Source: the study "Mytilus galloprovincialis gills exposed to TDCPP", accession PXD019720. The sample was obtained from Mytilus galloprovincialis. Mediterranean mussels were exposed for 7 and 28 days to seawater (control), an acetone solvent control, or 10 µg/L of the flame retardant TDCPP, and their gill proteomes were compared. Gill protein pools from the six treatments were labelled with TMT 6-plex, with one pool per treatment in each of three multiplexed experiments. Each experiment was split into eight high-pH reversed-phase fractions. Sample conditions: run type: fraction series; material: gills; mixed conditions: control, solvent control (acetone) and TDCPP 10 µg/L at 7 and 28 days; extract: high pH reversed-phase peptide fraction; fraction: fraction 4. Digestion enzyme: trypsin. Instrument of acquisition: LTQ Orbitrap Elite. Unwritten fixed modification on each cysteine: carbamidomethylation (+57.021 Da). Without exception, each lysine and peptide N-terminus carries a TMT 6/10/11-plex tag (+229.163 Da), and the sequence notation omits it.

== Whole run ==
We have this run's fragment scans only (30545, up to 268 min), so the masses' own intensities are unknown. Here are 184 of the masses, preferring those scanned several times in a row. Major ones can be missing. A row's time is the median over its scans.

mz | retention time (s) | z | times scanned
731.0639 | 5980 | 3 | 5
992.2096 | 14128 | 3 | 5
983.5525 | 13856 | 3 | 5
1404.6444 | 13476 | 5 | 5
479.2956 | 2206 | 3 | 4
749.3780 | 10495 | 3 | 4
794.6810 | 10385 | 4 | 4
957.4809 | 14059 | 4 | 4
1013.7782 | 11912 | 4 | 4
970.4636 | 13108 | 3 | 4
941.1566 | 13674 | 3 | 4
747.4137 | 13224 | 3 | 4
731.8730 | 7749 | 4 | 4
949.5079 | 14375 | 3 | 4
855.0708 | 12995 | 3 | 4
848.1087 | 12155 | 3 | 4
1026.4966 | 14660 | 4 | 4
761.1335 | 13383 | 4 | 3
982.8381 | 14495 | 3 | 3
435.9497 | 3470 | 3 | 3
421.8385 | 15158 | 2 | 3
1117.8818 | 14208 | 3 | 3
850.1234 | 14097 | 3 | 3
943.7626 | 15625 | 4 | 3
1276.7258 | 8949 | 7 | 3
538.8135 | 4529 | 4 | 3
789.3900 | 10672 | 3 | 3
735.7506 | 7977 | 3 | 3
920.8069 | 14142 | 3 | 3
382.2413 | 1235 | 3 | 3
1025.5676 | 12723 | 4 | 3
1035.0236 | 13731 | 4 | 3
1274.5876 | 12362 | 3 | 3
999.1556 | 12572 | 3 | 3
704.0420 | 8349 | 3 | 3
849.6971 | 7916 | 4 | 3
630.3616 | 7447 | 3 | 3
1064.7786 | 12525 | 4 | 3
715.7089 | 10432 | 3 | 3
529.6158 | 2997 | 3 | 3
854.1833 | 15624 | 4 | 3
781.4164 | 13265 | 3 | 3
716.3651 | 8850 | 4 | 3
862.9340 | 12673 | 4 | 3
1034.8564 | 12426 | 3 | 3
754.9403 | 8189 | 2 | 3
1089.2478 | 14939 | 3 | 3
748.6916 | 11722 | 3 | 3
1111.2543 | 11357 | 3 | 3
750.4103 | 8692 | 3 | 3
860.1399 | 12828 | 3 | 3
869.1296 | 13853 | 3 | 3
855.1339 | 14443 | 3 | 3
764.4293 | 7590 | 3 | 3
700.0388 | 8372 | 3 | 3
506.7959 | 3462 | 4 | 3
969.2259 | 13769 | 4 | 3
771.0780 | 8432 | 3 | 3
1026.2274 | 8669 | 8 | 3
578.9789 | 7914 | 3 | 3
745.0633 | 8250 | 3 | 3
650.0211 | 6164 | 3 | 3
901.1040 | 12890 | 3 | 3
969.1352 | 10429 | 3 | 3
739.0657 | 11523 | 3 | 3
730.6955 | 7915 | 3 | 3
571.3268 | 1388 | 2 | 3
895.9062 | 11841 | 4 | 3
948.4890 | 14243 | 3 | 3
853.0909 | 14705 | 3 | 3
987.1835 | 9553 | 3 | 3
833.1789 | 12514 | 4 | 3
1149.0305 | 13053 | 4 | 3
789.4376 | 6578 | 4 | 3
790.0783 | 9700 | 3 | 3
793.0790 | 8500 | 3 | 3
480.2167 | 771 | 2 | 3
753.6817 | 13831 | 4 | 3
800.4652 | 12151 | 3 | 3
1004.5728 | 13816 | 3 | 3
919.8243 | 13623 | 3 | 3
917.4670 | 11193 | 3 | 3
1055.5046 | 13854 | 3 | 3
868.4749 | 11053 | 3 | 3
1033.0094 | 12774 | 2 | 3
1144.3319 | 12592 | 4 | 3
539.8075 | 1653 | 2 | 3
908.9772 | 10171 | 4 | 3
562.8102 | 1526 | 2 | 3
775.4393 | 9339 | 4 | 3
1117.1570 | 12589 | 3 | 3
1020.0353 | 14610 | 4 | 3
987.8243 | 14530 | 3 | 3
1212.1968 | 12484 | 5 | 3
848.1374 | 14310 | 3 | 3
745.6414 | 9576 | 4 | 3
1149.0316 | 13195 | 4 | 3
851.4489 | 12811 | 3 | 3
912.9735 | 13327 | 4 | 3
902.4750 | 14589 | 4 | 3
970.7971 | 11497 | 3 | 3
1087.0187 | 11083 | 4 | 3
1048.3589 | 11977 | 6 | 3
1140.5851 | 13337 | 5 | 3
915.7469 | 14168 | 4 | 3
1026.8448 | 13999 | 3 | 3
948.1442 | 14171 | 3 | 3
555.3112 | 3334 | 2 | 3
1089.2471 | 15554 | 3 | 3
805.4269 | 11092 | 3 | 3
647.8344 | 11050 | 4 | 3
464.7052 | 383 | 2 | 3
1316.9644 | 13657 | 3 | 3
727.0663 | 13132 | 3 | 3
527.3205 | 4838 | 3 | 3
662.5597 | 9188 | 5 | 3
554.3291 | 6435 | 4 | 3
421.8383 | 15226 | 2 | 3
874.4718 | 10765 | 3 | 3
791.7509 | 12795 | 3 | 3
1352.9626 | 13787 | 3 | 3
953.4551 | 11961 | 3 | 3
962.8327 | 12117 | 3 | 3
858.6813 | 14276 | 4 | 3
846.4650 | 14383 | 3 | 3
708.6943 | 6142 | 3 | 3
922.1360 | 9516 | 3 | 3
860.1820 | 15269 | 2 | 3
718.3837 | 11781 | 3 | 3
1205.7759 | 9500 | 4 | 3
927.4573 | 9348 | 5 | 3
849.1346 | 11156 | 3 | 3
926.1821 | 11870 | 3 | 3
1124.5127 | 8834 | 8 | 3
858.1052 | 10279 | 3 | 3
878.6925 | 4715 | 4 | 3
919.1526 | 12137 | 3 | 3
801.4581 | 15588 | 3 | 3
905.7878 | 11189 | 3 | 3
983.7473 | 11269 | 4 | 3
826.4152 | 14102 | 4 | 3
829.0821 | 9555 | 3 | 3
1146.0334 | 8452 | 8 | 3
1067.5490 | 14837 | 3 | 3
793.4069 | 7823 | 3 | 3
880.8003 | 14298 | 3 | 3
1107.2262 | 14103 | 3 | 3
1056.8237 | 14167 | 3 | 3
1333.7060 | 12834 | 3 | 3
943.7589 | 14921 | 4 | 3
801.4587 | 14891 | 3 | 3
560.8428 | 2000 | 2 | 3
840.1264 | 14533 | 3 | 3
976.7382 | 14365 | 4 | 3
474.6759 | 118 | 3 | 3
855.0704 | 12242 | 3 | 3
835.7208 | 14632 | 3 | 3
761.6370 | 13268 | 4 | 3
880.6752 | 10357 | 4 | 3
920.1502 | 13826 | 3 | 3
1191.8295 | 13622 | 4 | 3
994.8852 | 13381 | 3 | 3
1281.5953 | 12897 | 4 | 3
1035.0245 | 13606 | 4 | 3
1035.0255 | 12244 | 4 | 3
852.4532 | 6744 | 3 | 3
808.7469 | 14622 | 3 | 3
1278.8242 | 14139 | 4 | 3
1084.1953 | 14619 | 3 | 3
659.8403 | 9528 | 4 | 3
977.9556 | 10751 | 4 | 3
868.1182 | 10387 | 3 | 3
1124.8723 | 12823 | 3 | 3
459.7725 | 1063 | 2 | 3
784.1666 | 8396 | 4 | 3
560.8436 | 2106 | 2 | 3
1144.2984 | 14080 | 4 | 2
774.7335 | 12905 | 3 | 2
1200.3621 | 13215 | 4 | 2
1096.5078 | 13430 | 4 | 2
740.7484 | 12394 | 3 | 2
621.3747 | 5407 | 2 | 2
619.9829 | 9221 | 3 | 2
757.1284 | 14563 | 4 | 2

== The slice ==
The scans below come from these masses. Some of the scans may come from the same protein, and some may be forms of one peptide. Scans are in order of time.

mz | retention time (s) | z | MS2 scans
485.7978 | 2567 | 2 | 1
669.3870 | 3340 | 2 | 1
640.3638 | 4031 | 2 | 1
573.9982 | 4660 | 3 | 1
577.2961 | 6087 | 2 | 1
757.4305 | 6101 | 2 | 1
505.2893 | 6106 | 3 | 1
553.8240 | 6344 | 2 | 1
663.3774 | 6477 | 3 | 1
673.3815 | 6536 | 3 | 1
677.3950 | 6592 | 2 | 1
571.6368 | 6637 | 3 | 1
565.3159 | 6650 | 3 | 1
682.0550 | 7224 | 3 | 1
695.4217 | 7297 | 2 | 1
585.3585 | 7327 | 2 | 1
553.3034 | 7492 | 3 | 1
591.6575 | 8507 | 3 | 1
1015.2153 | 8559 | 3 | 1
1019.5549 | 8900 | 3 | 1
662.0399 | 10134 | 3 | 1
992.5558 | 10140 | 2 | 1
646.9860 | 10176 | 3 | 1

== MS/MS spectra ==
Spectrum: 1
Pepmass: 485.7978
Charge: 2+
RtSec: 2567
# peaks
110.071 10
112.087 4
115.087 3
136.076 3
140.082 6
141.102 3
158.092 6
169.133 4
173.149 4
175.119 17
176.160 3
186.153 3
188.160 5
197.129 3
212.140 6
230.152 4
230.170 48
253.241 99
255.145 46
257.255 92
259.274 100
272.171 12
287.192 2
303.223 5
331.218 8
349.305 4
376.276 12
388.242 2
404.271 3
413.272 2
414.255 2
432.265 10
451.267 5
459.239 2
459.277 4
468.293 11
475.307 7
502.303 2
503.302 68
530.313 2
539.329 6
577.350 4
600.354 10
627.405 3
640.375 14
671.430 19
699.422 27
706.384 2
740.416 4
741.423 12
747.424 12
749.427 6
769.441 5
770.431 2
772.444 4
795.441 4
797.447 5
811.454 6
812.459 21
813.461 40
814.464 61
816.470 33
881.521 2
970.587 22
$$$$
Proposed peptide: TTAPVPR
How sure: 99%
From: Uncharacterized protein (MGAL_10B047110, A0A8B6GI71)
What each peak is: y(1) +R at 175.119 | y(2) +P at 272.171 | y(4) +PV at 468.293 | y(5) +A at 539.329 | y(6) +T at 640.375 | b(1) +T at 331.218 | b(2) +T at 432.265 | b(3) +A at 503.302 | b(4) +P at 600.354 | b(5) +V at 699.422 | y(1)-NH3 at 158.092 | y(2)-NH3 at 255.145 | y(4)-NH3 at 451.267 | b(2)-H2O at 414.255 | a(1) at 303.223 | a(2) at 404.271 | a(3) at 475.307 | a(5) at 671.430 | parent at 970.587 | Imm-R-NH3 at 112.087 | intact tag at 230.170

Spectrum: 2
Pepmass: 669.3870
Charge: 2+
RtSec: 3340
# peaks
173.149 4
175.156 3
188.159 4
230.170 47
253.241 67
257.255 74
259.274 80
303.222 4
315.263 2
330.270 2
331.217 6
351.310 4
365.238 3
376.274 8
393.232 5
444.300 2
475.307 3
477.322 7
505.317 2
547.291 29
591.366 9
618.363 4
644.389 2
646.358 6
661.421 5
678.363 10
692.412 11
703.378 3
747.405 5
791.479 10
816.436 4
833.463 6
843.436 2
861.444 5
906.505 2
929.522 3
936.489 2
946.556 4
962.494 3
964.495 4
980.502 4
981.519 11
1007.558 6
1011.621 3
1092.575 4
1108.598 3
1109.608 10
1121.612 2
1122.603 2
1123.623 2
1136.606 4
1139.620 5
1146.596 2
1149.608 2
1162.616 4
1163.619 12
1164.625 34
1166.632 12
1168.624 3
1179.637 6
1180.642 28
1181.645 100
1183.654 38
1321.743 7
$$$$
Proposed peptide: TTDVTNTK
How sure: 99%
From: RNA helicase (MGAL_10B063379, A0A126Q9D7)
What each peak is: y(1) +K at 376.274 | y(2) +T at 477.322 | y(3) +N at 591.366 | y(4) +T at 692.412 | y(5) +V at 791.479 | y(6) +D at 906.505 | y(7) +T at 1007.558 | b(1) +T at 331.217 | b(3) +TD at 547.291 | b(4) +V at 646.358 | b(5) +T at 747.405 | b(6) +N at 861.444 | b(7) +T at 962.494 | b(6)-H2O at 843.436 | a(1) at 303.222 | a(4) at 618.363 | intact tag at 230.170

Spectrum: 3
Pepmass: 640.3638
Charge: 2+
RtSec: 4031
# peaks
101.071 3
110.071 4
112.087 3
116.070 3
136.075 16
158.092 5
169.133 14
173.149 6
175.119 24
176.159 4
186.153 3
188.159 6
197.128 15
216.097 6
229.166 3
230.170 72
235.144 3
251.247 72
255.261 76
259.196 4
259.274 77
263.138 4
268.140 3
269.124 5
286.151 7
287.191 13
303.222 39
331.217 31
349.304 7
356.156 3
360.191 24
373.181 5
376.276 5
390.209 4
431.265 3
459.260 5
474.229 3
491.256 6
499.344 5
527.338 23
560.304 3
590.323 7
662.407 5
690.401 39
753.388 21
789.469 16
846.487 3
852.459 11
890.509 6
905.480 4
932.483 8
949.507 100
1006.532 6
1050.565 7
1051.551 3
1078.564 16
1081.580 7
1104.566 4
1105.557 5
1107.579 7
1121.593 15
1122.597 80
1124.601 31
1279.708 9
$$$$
Proposed peptide: TPVYVTSQR
How sure: 99%
From: Dynein heavy chain, axonemal (MGAL_10B089675, A0A8B6FDU3)
What each peak is: y(1) +R at 175.119 | y(3) +SQ at 390.209 | y(4) +T at 491.256 | y(5) +V at 590.323 | y(6) +Y at 753.388 | y(7) +V at 852.459 | y(8) +P at 949.507 | b(1) +T at 331.217 | b(3) +PV at 527.338 | b(4) +Y at 690.401 | b(5) +V at 789.469 | b(6) +T at 890.509 | y(1)-NH3 at 158.092 | y(2)-NH3 at 286.151 | y(3)-NH3 at 373.181 | y(4)-NH3 at 474.229 | y(8)-NH3 at 932.483 | a(1) at 303.222 | a(3) at 499.344 | a(4) at 662.407 | internal-PVY at 360.191 | internal-PVYV at 459.260 | internal-PVYVT at 560.304 | Imm-Q at 101.071 | Imm-R-NH3 at 112.087 | Imm-Y at 136.075 | intact tag at 230.170

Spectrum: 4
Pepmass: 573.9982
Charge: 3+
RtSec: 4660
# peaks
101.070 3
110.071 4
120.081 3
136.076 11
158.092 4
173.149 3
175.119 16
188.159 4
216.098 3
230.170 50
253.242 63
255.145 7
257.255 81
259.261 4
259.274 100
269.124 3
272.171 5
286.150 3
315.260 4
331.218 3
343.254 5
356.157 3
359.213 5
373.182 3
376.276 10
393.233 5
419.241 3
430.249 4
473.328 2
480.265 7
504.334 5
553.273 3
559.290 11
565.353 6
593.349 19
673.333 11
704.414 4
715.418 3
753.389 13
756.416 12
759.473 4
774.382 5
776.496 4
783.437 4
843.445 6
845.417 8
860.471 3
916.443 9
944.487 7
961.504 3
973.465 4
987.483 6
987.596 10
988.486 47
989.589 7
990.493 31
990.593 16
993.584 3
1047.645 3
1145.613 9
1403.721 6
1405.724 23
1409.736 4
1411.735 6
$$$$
Proposed peptide: EAENTAVKFPR
How sure: 90%
From: Hypoxia up-regulated protein 1 (MGAL_10B092176A, A0A8B6D4X4)
What each peak is: y(1) +R at 175.119 | y(2) +P at 272.171 | y(3) +F at 419.241 | y(4) +K at 776.496 | y(7) +TAV at 1047.645 | b(1) +E at 359.213 | b(2) +A at 430.249 | b(3) +E at 559.290 | b(4) +N at 673.333 | b(5) +T at 774.382 | b(6) +A at 845.417 | b(7) +V at 944.487 | y(1)-NH3 at 158.092 | y(2)-NH3 at 255.145 | y(4)-NH3 at 759.473 | a(1) at 331.218 | Imm-F at 120.081 | intact tag at 230.170

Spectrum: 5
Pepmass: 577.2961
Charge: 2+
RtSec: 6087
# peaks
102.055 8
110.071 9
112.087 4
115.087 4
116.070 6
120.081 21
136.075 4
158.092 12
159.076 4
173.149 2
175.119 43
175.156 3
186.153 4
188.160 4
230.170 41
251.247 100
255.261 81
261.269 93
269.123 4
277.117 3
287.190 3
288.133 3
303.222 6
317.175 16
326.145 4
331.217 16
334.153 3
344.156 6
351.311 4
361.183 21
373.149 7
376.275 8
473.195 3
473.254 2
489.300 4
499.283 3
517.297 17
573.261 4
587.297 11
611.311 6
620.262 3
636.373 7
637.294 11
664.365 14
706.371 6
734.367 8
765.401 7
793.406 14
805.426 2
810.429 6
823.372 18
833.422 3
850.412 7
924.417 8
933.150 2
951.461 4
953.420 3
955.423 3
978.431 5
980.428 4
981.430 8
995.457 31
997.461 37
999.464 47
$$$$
Proposed peptide: TWFEGER
How sure: 90%
From: C-type lectin domain-containing protein (MGAL_10B070121, A0A8B6HL76)
What each peak is: y(1) +R at 175.119 | y(3) +GE at 361.183 | y(5) +FE at 637.294 | y(6) +W at 823.372 | b(1) +T at 331.217 | b(2) +W at 517.297 | b(3) +F at 664.365 | b(4) +E at 793.406 | y(1)-NH3 at 158.092 | y(3)-NH3 at 344.156 | y(4)-NH3 at 473.195 | y(5)-NH3 at 620.262 | b(2)-H2O at 499.283 | a(1) at 303.222 | a(2) at 489.300 | a(3) at 636.373 | Imm-E at 102.055 | Imm-R-NH3 at 112.087 | Imm-F at 120.081 | intact tag at 230.170

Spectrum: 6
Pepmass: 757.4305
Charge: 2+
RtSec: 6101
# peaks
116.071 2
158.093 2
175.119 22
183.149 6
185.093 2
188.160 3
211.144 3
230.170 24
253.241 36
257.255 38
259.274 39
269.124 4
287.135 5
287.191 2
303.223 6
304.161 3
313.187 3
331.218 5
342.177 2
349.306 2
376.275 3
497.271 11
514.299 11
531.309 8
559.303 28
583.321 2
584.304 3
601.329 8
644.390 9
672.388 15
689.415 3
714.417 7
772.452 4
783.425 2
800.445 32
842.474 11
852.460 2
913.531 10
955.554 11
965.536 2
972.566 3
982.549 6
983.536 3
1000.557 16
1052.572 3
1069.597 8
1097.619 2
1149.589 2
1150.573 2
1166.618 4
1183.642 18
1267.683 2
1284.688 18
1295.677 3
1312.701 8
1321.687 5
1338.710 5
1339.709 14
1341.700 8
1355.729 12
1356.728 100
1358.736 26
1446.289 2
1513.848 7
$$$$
Proposed peptide: TNNIQLSPIER
How sure: 99%
From: Ig-like domain-containing protein (MGAL_10B077175, A0A8B6EIJ7)
What each peak is: y(1) +R at 175.119 | y(2) +E at 304.161 | y(4) +PI at 514.299 | y(5) +S at 601.329 | y(6) +L at 714.417 | y(7) +Q at 842.474 | y(8) +I at 955.554 | y(9) +N at 1069.597 | y(10) +N at 1183.642 | b(1) +T at 331.218 | b(3) +NN at 559.303 | b(4) +I at 672.388 | b(5) +Q at 800.445 | b(6) +L at 913.531 | b(7) +S at 1000.557 | b(8) +P at 1097.619 | y(1)-NH3 at 158.093 | y(2)-NH3 at 287.135 | y(4)-NH3 at 497.271 | y(5)-H2O at 583.321 | y(5)-NH3 at 584.304 | y(9)-NH3 at 1052.572 | y(10)-NH3 at 1166.618 | b(5)-NH3 at 783.425 | b(7)-H2O at 982.549 | b(7)-NH3 at 983.536 | a(1) at 303.223 | a(3) at 531.309 | a(4) at 644.390 | a(5) at 772.452 | a(7) at 972.566 | parent at 1513.848 | internal-NNI at 342.177 | intact tag at 230.170

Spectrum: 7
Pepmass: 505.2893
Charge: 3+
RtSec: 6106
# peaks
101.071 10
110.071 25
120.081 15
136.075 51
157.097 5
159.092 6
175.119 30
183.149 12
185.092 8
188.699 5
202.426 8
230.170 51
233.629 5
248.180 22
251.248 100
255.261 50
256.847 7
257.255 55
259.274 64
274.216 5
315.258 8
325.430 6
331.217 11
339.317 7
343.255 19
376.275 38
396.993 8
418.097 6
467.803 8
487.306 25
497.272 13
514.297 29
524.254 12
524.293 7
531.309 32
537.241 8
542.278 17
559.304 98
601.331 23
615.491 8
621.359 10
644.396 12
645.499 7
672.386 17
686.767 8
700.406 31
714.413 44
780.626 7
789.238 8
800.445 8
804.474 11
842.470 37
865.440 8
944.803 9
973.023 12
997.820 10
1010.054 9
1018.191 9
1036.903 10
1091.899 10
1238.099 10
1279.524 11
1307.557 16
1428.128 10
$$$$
The same neutral mass as scan 6, in a different charge state and at about the same time. Recurring here: that scan's b(3), b(4), b(5), y(1), y(4), y(5), y(6) and y(7).
Proposed peptide: TNNIQLSPIER
How sure: 99%
From: Ig-like domain-containing protein (MGAL_10B077175, A0A8B6EIJ7)
What each peak is: y(1) +R at 175.119 | y(4) +PIE at 514.297 | y(5) +S at 601.331 | y(6) +L at 714.413 | y(7) +Q at 842.470 | b(1) +T at 331.217 | b(3) +NN at 559.304 | b(4) +I at 672.386 | b(5) +Q at 800.445 | y(4)-NH3 at 497.272 | b(3)-NH3 at 542.278 | a(3) at 531.309 | a(4) at 644.396 | Imm-Q at 101.071 | intact tag at 230.170

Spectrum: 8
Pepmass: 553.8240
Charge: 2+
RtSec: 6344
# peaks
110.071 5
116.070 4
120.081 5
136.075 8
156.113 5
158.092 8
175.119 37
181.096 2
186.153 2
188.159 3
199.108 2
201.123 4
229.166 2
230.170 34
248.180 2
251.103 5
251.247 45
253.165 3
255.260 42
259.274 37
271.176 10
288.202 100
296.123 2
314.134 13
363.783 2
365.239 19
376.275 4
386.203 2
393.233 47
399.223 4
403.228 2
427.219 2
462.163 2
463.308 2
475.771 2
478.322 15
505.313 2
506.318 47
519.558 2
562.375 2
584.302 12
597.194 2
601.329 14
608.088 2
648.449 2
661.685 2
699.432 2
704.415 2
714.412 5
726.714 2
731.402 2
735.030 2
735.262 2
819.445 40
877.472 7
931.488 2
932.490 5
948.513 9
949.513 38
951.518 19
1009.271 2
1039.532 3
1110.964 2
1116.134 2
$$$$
Proposed peptide: YIPTDLR
How sure: 55%
Other contenders: YLPTDIR (10%); anything else (35%)
The sequence fits with Ile and with Leu.
From: Uncharacterized protein (MGAL_10B047110, A0A8B6GI71), if the peptide is right
What each peak is for the leading candidate: y(1) +R at 175.119 | y(2) +L at 288.202 | y(3) +D at 403.228 | y(5) +PT at 601.329 | y(6) +I at 714.412 | b(1) +Y at 393.233 | b(2) +I at 506.318 | b(4) +PT at 704.415 | b(5) +D at 819.445 | y(1)-NH3 at 158.092 | y(2)-NH3 at 271.176 | y(3)-NH3 at 386.203 | y(5)-NH3 at 584.302 | a(1) at 365.239 | a(2) at 478.322 | internal-PT-H2O at 181.096 | internal-PT at 199.108 | internal-PTD-H2O at 296.123 | internal-PTD at 314.134 | internal-IPTD at 427.219 | Imm-Y at 136.075 | intact tag at 230.170

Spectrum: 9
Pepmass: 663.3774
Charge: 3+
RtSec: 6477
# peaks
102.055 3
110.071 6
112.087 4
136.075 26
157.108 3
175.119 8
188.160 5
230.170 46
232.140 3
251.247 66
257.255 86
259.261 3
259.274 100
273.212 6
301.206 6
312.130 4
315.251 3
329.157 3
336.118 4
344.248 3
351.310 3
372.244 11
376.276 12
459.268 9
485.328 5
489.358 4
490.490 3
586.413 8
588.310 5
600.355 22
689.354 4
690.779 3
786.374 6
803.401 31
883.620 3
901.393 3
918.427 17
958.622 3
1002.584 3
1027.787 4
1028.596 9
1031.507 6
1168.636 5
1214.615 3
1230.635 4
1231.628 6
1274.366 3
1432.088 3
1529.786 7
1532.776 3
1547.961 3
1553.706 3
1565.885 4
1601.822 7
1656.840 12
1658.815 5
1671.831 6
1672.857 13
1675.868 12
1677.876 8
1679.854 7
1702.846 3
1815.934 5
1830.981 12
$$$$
Proposed peptide: AALDKLDNTEINGR
How sure: 99%
From: Splicing factor, arginine/serine-rich 4/5/6 (MGAL_10B087037, A0A8B6FSC3)
What each peak is: y(1) +R at 175.119 | y(2) +G at 232.140 | y(4) +IN at 459.268 | y(5) +E at 588.310 | y(6) +T at 689.354 | y(7) +N at 803.401 | y(8) +D at 918.427 | y(9) +L at 1031.507 | b(1) +A at 301.206 | b(2) +A at 372.244 | b(3) +L at 485.328 | b(4) +D at 600.355 | y(1)-H2O at 157.108 | y(3)-NH3 at 329.157 | y(7)-NH3 at 786.374 | y(8)-NH3 at 901.393 | a(1) at 273.212 | a(2) at 344.248 | Imm-E at 102.055 | Imm-R-NH3 at 112.087 | intact tag at 230.170

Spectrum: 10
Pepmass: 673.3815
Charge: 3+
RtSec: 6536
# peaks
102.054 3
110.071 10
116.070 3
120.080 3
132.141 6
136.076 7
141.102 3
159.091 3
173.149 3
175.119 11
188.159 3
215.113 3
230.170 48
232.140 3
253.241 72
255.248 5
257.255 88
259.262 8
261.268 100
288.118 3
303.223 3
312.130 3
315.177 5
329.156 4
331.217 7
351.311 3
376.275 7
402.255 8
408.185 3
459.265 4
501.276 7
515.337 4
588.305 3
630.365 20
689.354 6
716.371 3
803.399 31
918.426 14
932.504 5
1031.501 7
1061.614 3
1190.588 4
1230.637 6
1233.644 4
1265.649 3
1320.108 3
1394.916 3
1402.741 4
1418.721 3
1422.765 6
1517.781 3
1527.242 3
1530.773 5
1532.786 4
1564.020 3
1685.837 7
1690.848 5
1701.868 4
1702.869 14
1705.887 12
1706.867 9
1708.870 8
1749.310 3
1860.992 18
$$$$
Proposed peptide: TALDKLDNTEINGR
How sure: 99%
From: a variant or close relative of Splicing factor, arginine/serine-rich 4/5/6 (MGAL_10B087037, A0A8B6FSC3)
What each peak is: y(1) +R at 175.119 | y(2) +G at 232.140 | y(4) +IN at 459.265 | y(5) +E at 588.305 | y(6) +T at 689.354 | y(7) +N at 803.399 | y(8) +D at 918.426 | y(9) +L at 1031.501 | b(1) +T at 331.217 | b(2) +A at 402.255 | b(3) +L at 515.337 | b(4) +D at 630.365 | y(2)-NH3 at 215.113 | y(3)-NH3 at 329.156 | a(1) at 303.223 | Imm-E at 102.054 | intact tag at 230.170

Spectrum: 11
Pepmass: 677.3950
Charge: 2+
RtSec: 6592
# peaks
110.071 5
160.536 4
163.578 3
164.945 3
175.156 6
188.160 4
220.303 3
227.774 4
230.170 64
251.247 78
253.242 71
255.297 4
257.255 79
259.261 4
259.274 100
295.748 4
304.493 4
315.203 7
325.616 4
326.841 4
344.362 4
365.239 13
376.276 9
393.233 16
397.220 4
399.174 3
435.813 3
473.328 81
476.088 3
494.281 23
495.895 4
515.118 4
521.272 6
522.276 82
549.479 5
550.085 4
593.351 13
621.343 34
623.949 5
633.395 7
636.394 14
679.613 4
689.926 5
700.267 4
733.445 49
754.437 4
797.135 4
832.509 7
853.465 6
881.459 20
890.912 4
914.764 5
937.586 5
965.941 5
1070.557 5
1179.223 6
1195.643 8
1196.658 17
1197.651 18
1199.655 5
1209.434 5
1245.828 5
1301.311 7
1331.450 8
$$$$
Proposed peptide: YEVPYPK
How sure: 99%
From: Glutathione S-transferase 3, mitochondrial (MGAL_10B059647, A0A8B6H2G0)
What each peak is: y(1) +K at 376.276 | y(2) +P at 473.328 | y(3) +Y at 636.394 | y(4) +P at 733.445 | y(5) +V at 832.509 | b(1) +Y at 393.233 | b(2) +E at 522.276 | b(3) +V at 621.343 | b(5) +PY at 881.459 | a(1) at 365.239 | a(2) at 494.281 | a(3) at 593.351 | a(5) at 853.465 | intact tag at 230.170

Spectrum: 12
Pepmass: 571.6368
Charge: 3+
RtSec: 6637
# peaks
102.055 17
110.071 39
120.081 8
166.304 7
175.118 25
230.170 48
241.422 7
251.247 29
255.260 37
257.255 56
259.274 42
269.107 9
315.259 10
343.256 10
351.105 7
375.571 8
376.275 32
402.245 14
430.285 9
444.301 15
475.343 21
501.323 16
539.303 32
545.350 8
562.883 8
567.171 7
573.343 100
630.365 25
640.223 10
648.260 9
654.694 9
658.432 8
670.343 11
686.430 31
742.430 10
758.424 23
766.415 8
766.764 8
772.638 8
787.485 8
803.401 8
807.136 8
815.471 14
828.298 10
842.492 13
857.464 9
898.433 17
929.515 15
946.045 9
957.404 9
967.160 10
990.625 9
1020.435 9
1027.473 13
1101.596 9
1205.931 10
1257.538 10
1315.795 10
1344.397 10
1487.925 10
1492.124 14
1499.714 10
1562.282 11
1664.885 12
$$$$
Proposed peptide: ITEIENNMHNLR
How sure: 99%
From: Centrosomal protein CEP128 (MGAL_10B056176, A0A8B6FR98)
What each peak is: y(1) +R at 175.118 | y(3) +NL at 402.245 | y(4) +H at 539.303 | y(5) +M at 670.343 | y(7) +NN at 898.433 | y(8) +E at 1027.473 | b(1) +I at 343.256 | b(2) +T at 444.301 | b(3) +E at 573.343 | b(4) +I at 686.430 | b(5) +E at 815.471 | b(6) +N at 929.515 | a(1) at 315.259 | a(3) at 545.350 | a(4) at 658.432 | Imm-E at 102.055 | Imm-H at 110.071 | intact tag at 230.170

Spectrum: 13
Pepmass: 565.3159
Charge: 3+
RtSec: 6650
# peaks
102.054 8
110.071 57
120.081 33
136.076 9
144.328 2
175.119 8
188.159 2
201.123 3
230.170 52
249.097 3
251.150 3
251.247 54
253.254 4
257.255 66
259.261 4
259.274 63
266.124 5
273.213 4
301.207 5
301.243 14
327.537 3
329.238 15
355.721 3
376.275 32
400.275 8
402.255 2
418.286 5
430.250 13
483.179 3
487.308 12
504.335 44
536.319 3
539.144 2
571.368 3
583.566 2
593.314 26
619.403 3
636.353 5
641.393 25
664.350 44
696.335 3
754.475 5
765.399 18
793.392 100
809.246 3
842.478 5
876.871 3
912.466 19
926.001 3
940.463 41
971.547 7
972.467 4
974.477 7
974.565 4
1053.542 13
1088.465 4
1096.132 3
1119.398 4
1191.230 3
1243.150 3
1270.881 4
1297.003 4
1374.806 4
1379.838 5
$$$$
Proposed peptide: AEYAEFLHQK
How sure: 99%
From: dynamin GTPase (MGAL_10B034037, A0A8B6FL00)
What each peak is: y(1) +K at 376.275 | y(2) +Q at 504.335 | y(3) +H at 641.393 | y(4) +L at 754.475 | b(1) +A at 301.207 | b(2) +E at 430.250 | b(3) +Y at 593.314 | b(4) +A at 664.350 | b(5) +E at 793.392 | b(6) +F at 940.463 | b(7) +L at 1053.542 | y(2)-NH3 at 487.308 | a(1) at 273.213 | a(2) at 402.255 | a(4) at 636.353 | a(5) at 765.399 | a(6) at 912.466 | internal-LH at 251.150 | internal-HQ at 266.124 | Imm-E at 102.054 | Imm-H at 110.071 | Imm-F at 120.081 | Imm-Y at 136.076 | intact tag at 230.170

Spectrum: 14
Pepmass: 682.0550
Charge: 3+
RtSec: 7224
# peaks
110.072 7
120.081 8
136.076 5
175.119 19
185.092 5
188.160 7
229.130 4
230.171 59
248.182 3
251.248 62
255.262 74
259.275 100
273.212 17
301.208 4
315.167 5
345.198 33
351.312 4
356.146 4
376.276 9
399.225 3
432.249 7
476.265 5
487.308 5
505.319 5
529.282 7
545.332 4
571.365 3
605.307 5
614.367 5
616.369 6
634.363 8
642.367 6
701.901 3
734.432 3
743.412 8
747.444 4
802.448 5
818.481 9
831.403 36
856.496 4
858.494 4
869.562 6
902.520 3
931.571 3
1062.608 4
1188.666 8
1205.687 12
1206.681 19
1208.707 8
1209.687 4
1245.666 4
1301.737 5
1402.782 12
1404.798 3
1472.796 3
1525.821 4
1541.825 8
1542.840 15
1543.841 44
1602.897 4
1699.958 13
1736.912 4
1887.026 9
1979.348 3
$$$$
Proposed peptide: DPSITIKPEEMVAR
How sure: 99%
From: Uncharacterized protein (MGAL_10B002767, A0A8B6EA18)
What each peak is: y(1) +R at 175.119 | y(4) +MVA at 476.265 | y(5) +E at 605.307 | y(7) +PE at 831.403 | y(8) +K at 1188.666 | y(9) +I at 1301.737 | y(10) +T at 1402.782 | y(10) 2+ at 701.901 | y(12) +SI at 1602.897 | b(1) +D at 345.198 | b(3) +PS at 529.282 | b(4) +I at 642.367 | b(5) +T at 743.412 | b(6) +I at 856.496 | y(2)-NH3 at 229.130 | a(4) at 614.367 | internal-PEE at 356.146 | internal-PSIT at 399.225 | internal-PSITIK at 869.562 | intact tag at 230.171

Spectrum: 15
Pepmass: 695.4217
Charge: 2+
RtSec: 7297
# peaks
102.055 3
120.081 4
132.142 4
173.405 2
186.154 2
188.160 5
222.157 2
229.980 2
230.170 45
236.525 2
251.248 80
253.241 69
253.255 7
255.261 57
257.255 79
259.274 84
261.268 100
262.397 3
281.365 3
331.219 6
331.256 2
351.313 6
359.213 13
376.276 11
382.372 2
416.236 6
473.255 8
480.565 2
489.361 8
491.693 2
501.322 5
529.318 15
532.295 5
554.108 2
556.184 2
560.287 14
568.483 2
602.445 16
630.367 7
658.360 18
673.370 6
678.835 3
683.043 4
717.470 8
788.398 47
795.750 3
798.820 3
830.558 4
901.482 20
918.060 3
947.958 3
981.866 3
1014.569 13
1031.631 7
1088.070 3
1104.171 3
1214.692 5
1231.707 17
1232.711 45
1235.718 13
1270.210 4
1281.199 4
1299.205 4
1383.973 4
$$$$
Proposed peptide: ENSIDILK
How sure: 75%
Other contenders: ENSIDLLK (25%)
The sequence fits with Ile and with Leu.
From: CXXC motif containing zinc binding protein (MGAL_10B053889, A0A8B6GJV2)
What each peak is for the leading candidate: y(1) +K at 376.276 | y(2) +L at 489.361 | y(3) +I at 602.445 | y(4) +D at 717.470 | y(5) +I at 830.558 | y(7) +NS at 1031.631 | b(1) +E at 359.213 | b(2) +N at 473.255 | b(3) +S at 560.287 | b(4) +I at 673.370 | b(5) +D at 788.398 | b(6) +I at 901.482 | b(7) +L at 1014.569 | a(1) at 331.219 | a(3) at 532.295 | Imm-E at 102.055 | intact tag at 230.170

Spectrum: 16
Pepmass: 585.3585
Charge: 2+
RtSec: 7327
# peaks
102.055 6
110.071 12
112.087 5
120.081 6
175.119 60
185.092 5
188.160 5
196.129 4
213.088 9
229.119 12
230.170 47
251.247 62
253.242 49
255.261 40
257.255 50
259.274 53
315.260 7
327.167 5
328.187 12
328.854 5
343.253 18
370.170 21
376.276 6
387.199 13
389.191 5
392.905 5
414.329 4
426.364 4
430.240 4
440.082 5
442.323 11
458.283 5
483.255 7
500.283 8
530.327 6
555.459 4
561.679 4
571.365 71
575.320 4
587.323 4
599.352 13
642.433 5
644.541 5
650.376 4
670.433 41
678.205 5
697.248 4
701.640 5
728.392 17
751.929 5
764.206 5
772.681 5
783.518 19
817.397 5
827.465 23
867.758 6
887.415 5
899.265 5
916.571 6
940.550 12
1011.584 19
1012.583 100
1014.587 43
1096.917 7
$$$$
Proposed peptide: LVEVLPDR
How sure: 99%
From: Dynein heavy chain, axonemal (MGAL_10B089675, A0A8B6FDU3)
What each peak is: y(1) +R at 175.119 | y(3) +PD at 387.199 | y(4) +L at 500.283 | y(5) +V at 599.352 | y(6) +E at 728.392 | y(7) +V at 827.465 | b(1) +L at 343.253 | b(2) +V at 442.323 | b(3) +E at 571.365 | b(4) +V at 670.433 | b(5) +L at 783.518 | y(3)-NH3 at 370.170 | y(4)-NH3 at 483.255 | a(1) at 315.260 | a(2) at 414.329 | internal-VEV at 328.187 | Imm-E at 102.055 | Imm-R-NH3 at 112.087 | intact tag at 230.170

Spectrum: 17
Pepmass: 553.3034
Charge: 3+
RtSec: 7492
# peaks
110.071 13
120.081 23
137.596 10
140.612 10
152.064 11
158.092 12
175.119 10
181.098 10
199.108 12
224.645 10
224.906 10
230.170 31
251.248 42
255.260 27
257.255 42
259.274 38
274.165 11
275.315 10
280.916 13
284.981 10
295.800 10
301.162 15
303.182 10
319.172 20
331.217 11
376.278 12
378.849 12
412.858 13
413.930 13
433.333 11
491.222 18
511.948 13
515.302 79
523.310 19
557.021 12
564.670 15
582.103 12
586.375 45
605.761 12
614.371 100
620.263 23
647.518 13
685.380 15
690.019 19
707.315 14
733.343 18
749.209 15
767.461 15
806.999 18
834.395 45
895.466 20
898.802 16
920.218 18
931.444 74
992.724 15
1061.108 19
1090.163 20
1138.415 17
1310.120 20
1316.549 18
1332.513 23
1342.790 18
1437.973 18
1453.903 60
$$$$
Proposed peptide: TPSVIPTLEGDSGR
How sure: 99%
From: RIIa domain-containing protein (MGAL_10B092381B, A0A8B6BE54)
What each peak is: y(1) +R at 175.119 | y(3) +SG at 319.172 | y(5) +GD at 491.222 | y(6) +E at 620.263 | y(7) +L at 733.343 | y(8) +T at 834.395 | y(9) +P at 931.444 | b(1) +T at 331.217 | b(3) +PS at 515.302 | b(4) +V at 614.371 | y(1)-NH3 at 158.092 | y(3)-H2O at 301.162 | a(4) at 586.375 | intact tag at 230.170

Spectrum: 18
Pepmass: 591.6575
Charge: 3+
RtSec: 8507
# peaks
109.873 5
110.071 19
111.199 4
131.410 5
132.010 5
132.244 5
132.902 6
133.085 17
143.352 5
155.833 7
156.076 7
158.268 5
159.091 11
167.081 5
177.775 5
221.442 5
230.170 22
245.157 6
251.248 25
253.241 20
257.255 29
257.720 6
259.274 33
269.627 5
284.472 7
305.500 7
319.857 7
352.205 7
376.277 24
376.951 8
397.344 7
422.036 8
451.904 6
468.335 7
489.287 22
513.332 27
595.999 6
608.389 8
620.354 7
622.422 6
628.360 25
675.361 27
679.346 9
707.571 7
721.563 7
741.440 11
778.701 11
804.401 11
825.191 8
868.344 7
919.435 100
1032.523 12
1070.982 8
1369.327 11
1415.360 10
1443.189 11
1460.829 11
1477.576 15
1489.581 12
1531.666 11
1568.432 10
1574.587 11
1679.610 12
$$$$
Proposed peptide: ASTWEDLIDHK
How sure: 99%
From: Telomerase protein component 1 (MGAL_10B058065, A0A8B6GUY8)
What each peak is: y(1) +K at 376.277 | y(2) +H at 513.332 | y(3) +D at 628.360 | y(4) +I at 741.440 | b(3) +AST at 489.287 | b(4) +W at 675.361 | b(5) +E at 804.401 | b(6) +D at 919.435 | b(7) +L at 1032.523 | Imm-H at 110.071 | Imm-W at 159.091 | intact tag at 230.170

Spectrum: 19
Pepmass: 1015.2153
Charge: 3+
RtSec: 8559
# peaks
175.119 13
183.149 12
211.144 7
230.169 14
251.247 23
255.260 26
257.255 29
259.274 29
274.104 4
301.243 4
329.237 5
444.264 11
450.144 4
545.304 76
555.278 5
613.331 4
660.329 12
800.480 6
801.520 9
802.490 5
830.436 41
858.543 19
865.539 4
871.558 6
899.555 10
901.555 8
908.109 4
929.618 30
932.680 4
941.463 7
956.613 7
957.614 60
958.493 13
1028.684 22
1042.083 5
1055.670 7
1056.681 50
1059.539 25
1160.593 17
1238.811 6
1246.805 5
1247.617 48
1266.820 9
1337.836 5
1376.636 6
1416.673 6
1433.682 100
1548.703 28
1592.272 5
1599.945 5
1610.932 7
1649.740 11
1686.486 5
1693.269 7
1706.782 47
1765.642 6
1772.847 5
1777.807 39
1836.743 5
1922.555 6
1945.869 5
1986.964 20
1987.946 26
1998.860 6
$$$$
Proposed peptide: VDKGVVPLAGTDGESTTQGLDGLAER
How sure: 99%
From: fructose-bisphosphate aldolase (G5D8W3)
What each peak is: y(1) +R at 175.119 | y(5) at 545.304 | y(6) +D at 660.329 | y(8) +GL at 830.436 | y(9) +Q at 958.493 | y(10) +T at 1059.539 | y(11) +T at 1160.593 | y(12) +S at 1247.617 | y(14) +GE at 1433.682 | y(15) +D at 1548.703 | y(16) +T at 1649.740 | y(17) +G at 1706.782 | y(18) +A at 1777.807 | y(20) +PL at 1987.946 | b(1) +V at 329.237 | b(2) +D at 444.264 | b(3) +K at 801.520 | b(4) +G at 858.543 | b(5) +V at 957.614 | b(6) +V at 1056.681 | b(8) +PL at 1266.820 | b(9) +A at 1337.836 | b(12) +GTD at 1610.932 | y(9)-NH3 at 941.463 | y(14)-NH3 at 1416.673 | a(1) at 301.243 | a(5) at 929.618 | a(6) at 1028.684 | internal-PL-CO at 183.149 | internal-PL at 211.144 | internal-GTD at 274.104 | internal-PLAGTD at 555.278 | intact tag at 230.169

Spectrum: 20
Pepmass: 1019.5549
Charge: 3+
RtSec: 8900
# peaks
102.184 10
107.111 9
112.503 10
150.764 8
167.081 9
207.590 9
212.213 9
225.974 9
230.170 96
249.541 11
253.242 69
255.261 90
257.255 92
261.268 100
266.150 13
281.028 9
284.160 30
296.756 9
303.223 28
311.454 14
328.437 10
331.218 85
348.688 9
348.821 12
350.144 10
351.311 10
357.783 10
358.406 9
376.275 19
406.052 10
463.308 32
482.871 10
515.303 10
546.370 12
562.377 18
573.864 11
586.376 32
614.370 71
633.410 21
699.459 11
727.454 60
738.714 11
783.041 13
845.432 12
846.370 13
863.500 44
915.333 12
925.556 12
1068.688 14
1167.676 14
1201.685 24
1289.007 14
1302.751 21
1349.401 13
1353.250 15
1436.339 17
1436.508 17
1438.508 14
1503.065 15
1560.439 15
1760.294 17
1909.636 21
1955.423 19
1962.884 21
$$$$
Against scan 17, this peptide measures about 1398.75 Da heavier. Shared peaks include that scan's b(1), b(3) and b(4).
Proposed peptide: TPSVIPTLEGDSGRDTPAAVTEAVSK
How sure: 99%
From: RIIa domain-containing protein (MGAL_10B092381B, A0A8B6BE54)
What each peak is: y(1) +K at 376.275 | y(2) +S at 463.308 | y(3) +V at 562.377 | y(4) +A at 633.410 | y(6) +TE at 863.500 | y(10) at 1201.685 | y(11) +T at 1302.751 | b(1) +T at 331.218 | b(3) +PS at 515.303 | b(4) +V at 614.370 | b(5) +I at 727.454 | b(7) +PT at 925.556 | b(9) +LE at 1167.676 | a(1) at 303.223 | a(4) at 586.376 | a(5) at 699.459 | internal-PSV-H2O at 266.150 | internal-PSV at 284.160 | intact tag at 230.170

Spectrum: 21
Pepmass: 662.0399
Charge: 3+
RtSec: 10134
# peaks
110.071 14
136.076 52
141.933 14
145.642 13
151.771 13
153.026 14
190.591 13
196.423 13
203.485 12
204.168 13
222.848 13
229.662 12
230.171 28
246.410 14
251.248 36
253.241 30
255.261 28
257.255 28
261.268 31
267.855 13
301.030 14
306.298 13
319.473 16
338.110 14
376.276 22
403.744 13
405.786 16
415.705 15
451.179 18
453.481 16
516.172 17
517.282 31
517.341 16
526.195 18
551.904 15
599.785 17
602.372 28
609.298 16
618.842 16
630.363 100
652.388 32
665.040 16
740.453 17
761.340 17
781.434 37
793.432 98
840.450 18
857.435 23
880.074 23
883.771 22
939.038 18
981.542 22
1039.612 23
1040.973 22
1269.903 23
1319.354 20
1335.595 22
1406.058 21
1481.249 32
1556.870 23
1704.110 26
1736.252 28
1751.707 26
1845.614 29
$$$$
Proposed peptide: EASIYPITVEFEK
How sure: 99%
From: Hypoxia up-regulated protein 1 (MGAL_10B092176A, A0A8B6D4X4)
What each peak is: y(1) +K at 376.276 | y(3) +FE at 652.388 | y(4) +E at 781.434 | y(6) +TV at 981.542 | b(3) +EAS at 517.282 | b(4) +I at 630.363 | b(5) +Y at 793.432 | a(4) at 602.372 | Imm-Y at 136.076 | intact tag at 230.171

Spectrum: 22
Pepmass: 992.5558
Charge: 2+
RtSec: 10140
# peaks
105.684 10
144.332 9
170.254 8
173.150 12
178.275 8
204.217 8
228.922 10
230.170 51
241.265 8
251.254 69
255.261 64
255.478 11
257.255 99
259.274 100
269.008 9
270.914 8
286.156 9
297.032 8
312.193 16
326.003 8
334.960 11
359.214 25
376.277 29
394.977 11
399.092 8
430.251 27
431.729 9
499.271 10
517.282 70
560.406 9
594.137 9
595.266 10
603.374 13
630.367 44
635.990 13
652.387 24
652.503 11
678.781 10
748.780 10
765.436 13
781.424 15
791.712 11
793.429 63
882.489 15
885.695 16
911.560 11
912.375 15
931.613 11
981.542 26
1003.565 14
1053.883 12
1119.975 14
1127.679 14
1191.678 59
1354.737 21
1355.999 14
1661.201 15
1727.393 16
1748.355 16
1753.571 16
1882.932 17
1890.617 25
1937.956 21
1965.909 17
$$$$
The same neutral mass as scan 21, in a different charge state and at about the same time. The peaks in common include that scan's b(3), b(4), b(5), y(1), y(3), y(4) and y(6).
Proposed peptide: EASIYPITVEFEK
How sure: 99%
From: Hypoxia up-regulated protein 1 (MGAL_10B092176A, A0A8B6D4X4)
What each peak is: y(1) +K at 376.277 | y(3) +FE at 652.387 | y(4) +E at 781.424 | y(6) +TV at 981.542 | y(8) +PI at 1191.678 | y(9) +Y at 1354.737 | b(1) +E at 359.214 | b(2) +A at 430.251 | b(3) +S at 517.282 | b(4) +I at 630.367 | b(5) +Y at 793.429 | b(7) +PI at 1003.565 | b(3)-H2O at 499.271 | a(5) at 765.436 | internal-PIT at 312.193 | intact tag at 230.170

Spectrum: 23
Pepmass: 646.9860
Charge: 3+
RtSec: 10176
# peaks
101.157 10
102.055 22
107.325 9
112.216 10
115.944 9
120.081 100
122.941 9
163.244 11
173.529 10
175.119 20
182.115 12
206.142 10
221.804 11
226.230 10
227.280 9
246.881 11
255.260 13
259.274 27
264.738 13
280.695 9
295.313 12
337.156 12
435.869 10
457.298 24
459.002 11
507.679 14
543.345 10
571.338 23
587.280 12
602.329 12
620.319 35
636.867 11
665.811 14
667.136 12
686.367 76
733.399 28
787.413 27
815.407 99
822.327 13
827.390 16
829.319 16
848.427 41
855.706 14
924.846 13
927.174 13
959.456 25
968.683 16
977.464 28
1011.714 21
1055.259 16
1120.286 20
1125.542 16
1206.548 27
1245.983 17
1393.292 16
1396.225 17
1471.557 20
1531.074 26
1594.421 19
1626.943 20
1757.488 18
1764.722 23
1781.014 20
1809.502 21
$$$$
Proposed peptide: INNDEFEDLTNVMR
How sure: 99%
From: Putative C1q domain containing protein MgC1q8 (MgC1q8, F0V445)
What each peak is: y(1) +R at 175.119 | y(5) at 620.319 | y(6) +L at 733.399 | y(7) +D at 848.427 | y(8) +E at 977.464 | b(2) +IN at 457.298 | b(3) +N at 571.338 | b(4) +D at 686.367 | b(5) +E at 815.407 | b(8) +FED at 1206.548 | y(8)-H2O at 959.456 | a(3) at 543.345 | a(5) at 787.413 | Imm-E at 102.055 | Imm-F at 120.081

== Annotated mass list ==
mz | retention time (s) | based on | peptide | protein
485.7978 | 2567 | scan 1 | TTAPVPR | Uncharacterized protein (A0A8B6GI71)
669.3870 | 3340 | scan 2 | TTDVTNTK | RNA helicase (A0A126Q9D7)
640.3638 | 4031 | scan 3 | TPVYVTSQR | Dynein heavy chain, axonemal (A0A8B6FDU3)
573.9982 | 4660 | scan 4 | EAENTAVKFPR | Hypoxia up-regulated protein 1 (A0A8B6D4X4)
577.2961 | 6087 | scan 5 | TWFEGER | C-type lectin domain-containing protein (A0A8B6HL76)
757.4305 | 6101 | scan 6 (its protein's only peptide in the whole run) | TNNIQLSPIER | Ig-like domain-containing protein (A0A8B6EIJ7) (rests on one peptide)
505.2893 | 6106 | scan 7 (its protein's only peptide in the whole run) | TNNIQLSPIER | Ig-like domain-containing protein (A0A8B6EIJ7) (rests on one peptide)
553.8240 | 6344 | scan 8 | YIPTDLR (uncertain) | Uncharacterized protein (A0A8B6GI71), if the peptide is right
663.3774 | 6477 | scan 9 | AALDKLDNTEINGR | Splicing factor, arginine/serine-rich 4/5/6 (A0A8B6FSC3)
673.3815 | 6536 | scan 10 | TALDKLDNTEINGR | a variant or close relative of Splicing factor, arginine/serine-rich 4/5/6 (A0A8B6FSC3)
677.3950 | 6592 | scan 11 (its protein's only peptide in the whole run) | YEVPYPK | Glutathione S-transferase 3, mitochondrial (A0A8B6H2G0) (rests on one peptide)
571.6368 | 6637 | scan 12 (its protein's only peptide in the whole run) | ITEIENNMHNLR | Centrosomal protein CEP128 (A0A8B6FR98) (rests on one peptide)
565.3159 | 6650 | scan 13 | AEYAEFLHQK | dynamin GTPase (A0A8B6FL00)
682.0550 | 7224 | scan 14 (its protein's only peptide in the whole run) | DPSITIKPEEMVAR | Uncharacterized protein (A0A8B6EA18) (rests on one peptide)
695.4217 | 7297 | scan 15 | ENSIDILK (I or L uncertain) | CXXC motif containing zinc binding protein (A0A8B6GJV2)
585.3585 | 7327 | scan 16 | LVEVLPDR | Dynein heavy chain, axonemal (A0A8B6FDU3)
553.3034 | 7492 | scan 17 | TPSVIPTLEGDSGR | RIIa domain-containing protein (A0A8B6BE54)
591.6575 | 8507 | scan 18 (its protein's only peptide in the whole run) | ASTWEDLIDHK | Telomerase protein component 1 (A0A8B6GUY8) (rests on one peptide)
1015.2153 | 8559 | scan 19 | VDKGVVPLAGTDGESTTQGLDGLAER | fructose-bisphosphate aldolase (G5D8W3)
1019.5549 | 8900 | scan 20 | TPSVIPTLEGDSGRDTPAAVTEAVSK | RIIa domain-containing protein (A0A8B6BE54)
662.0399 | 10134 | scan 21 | EASIYPITVEFEK | Hypoxia up-regulated protein 1 (A0A8B6D4X4)
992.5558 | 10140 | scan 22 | EASIYPITVEFEK | Hypoxia up-regulated protein 1 (A0A8B6D4X4)
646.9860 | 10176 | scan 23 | INNDEFEDLTNVMR | MgC1q8

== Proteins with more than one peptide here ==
- Scans 3 and 16: 2 peptides of Dynein heavy chain, axonemal (MGAL_10B089675, A0A8B6FDU3). These scans cover residues 607-614 and 1255-1263 of its 1298 residues.
- Scans 4, 21 and 22: 2 peptides of Hypoxia up-regulated protein 1 (MGAL_10B092176A, A0A8B6D4X4). These scans cover residues 74-84 and 430-442 of its 593 residues.
- Scans 9 and 10: 2 peptides of Splicing factor, arginine/serine-rich 4/5/6 (MGAL_10B087037, A0A8B6FSC3) or of its close relatives.
- Scans 17 and 20: 2 peptides of RIIa domain-containing protein (MGAL_10B092381B, A0A8B6BE54). These scans cover residues 158-183 of its 877 residues.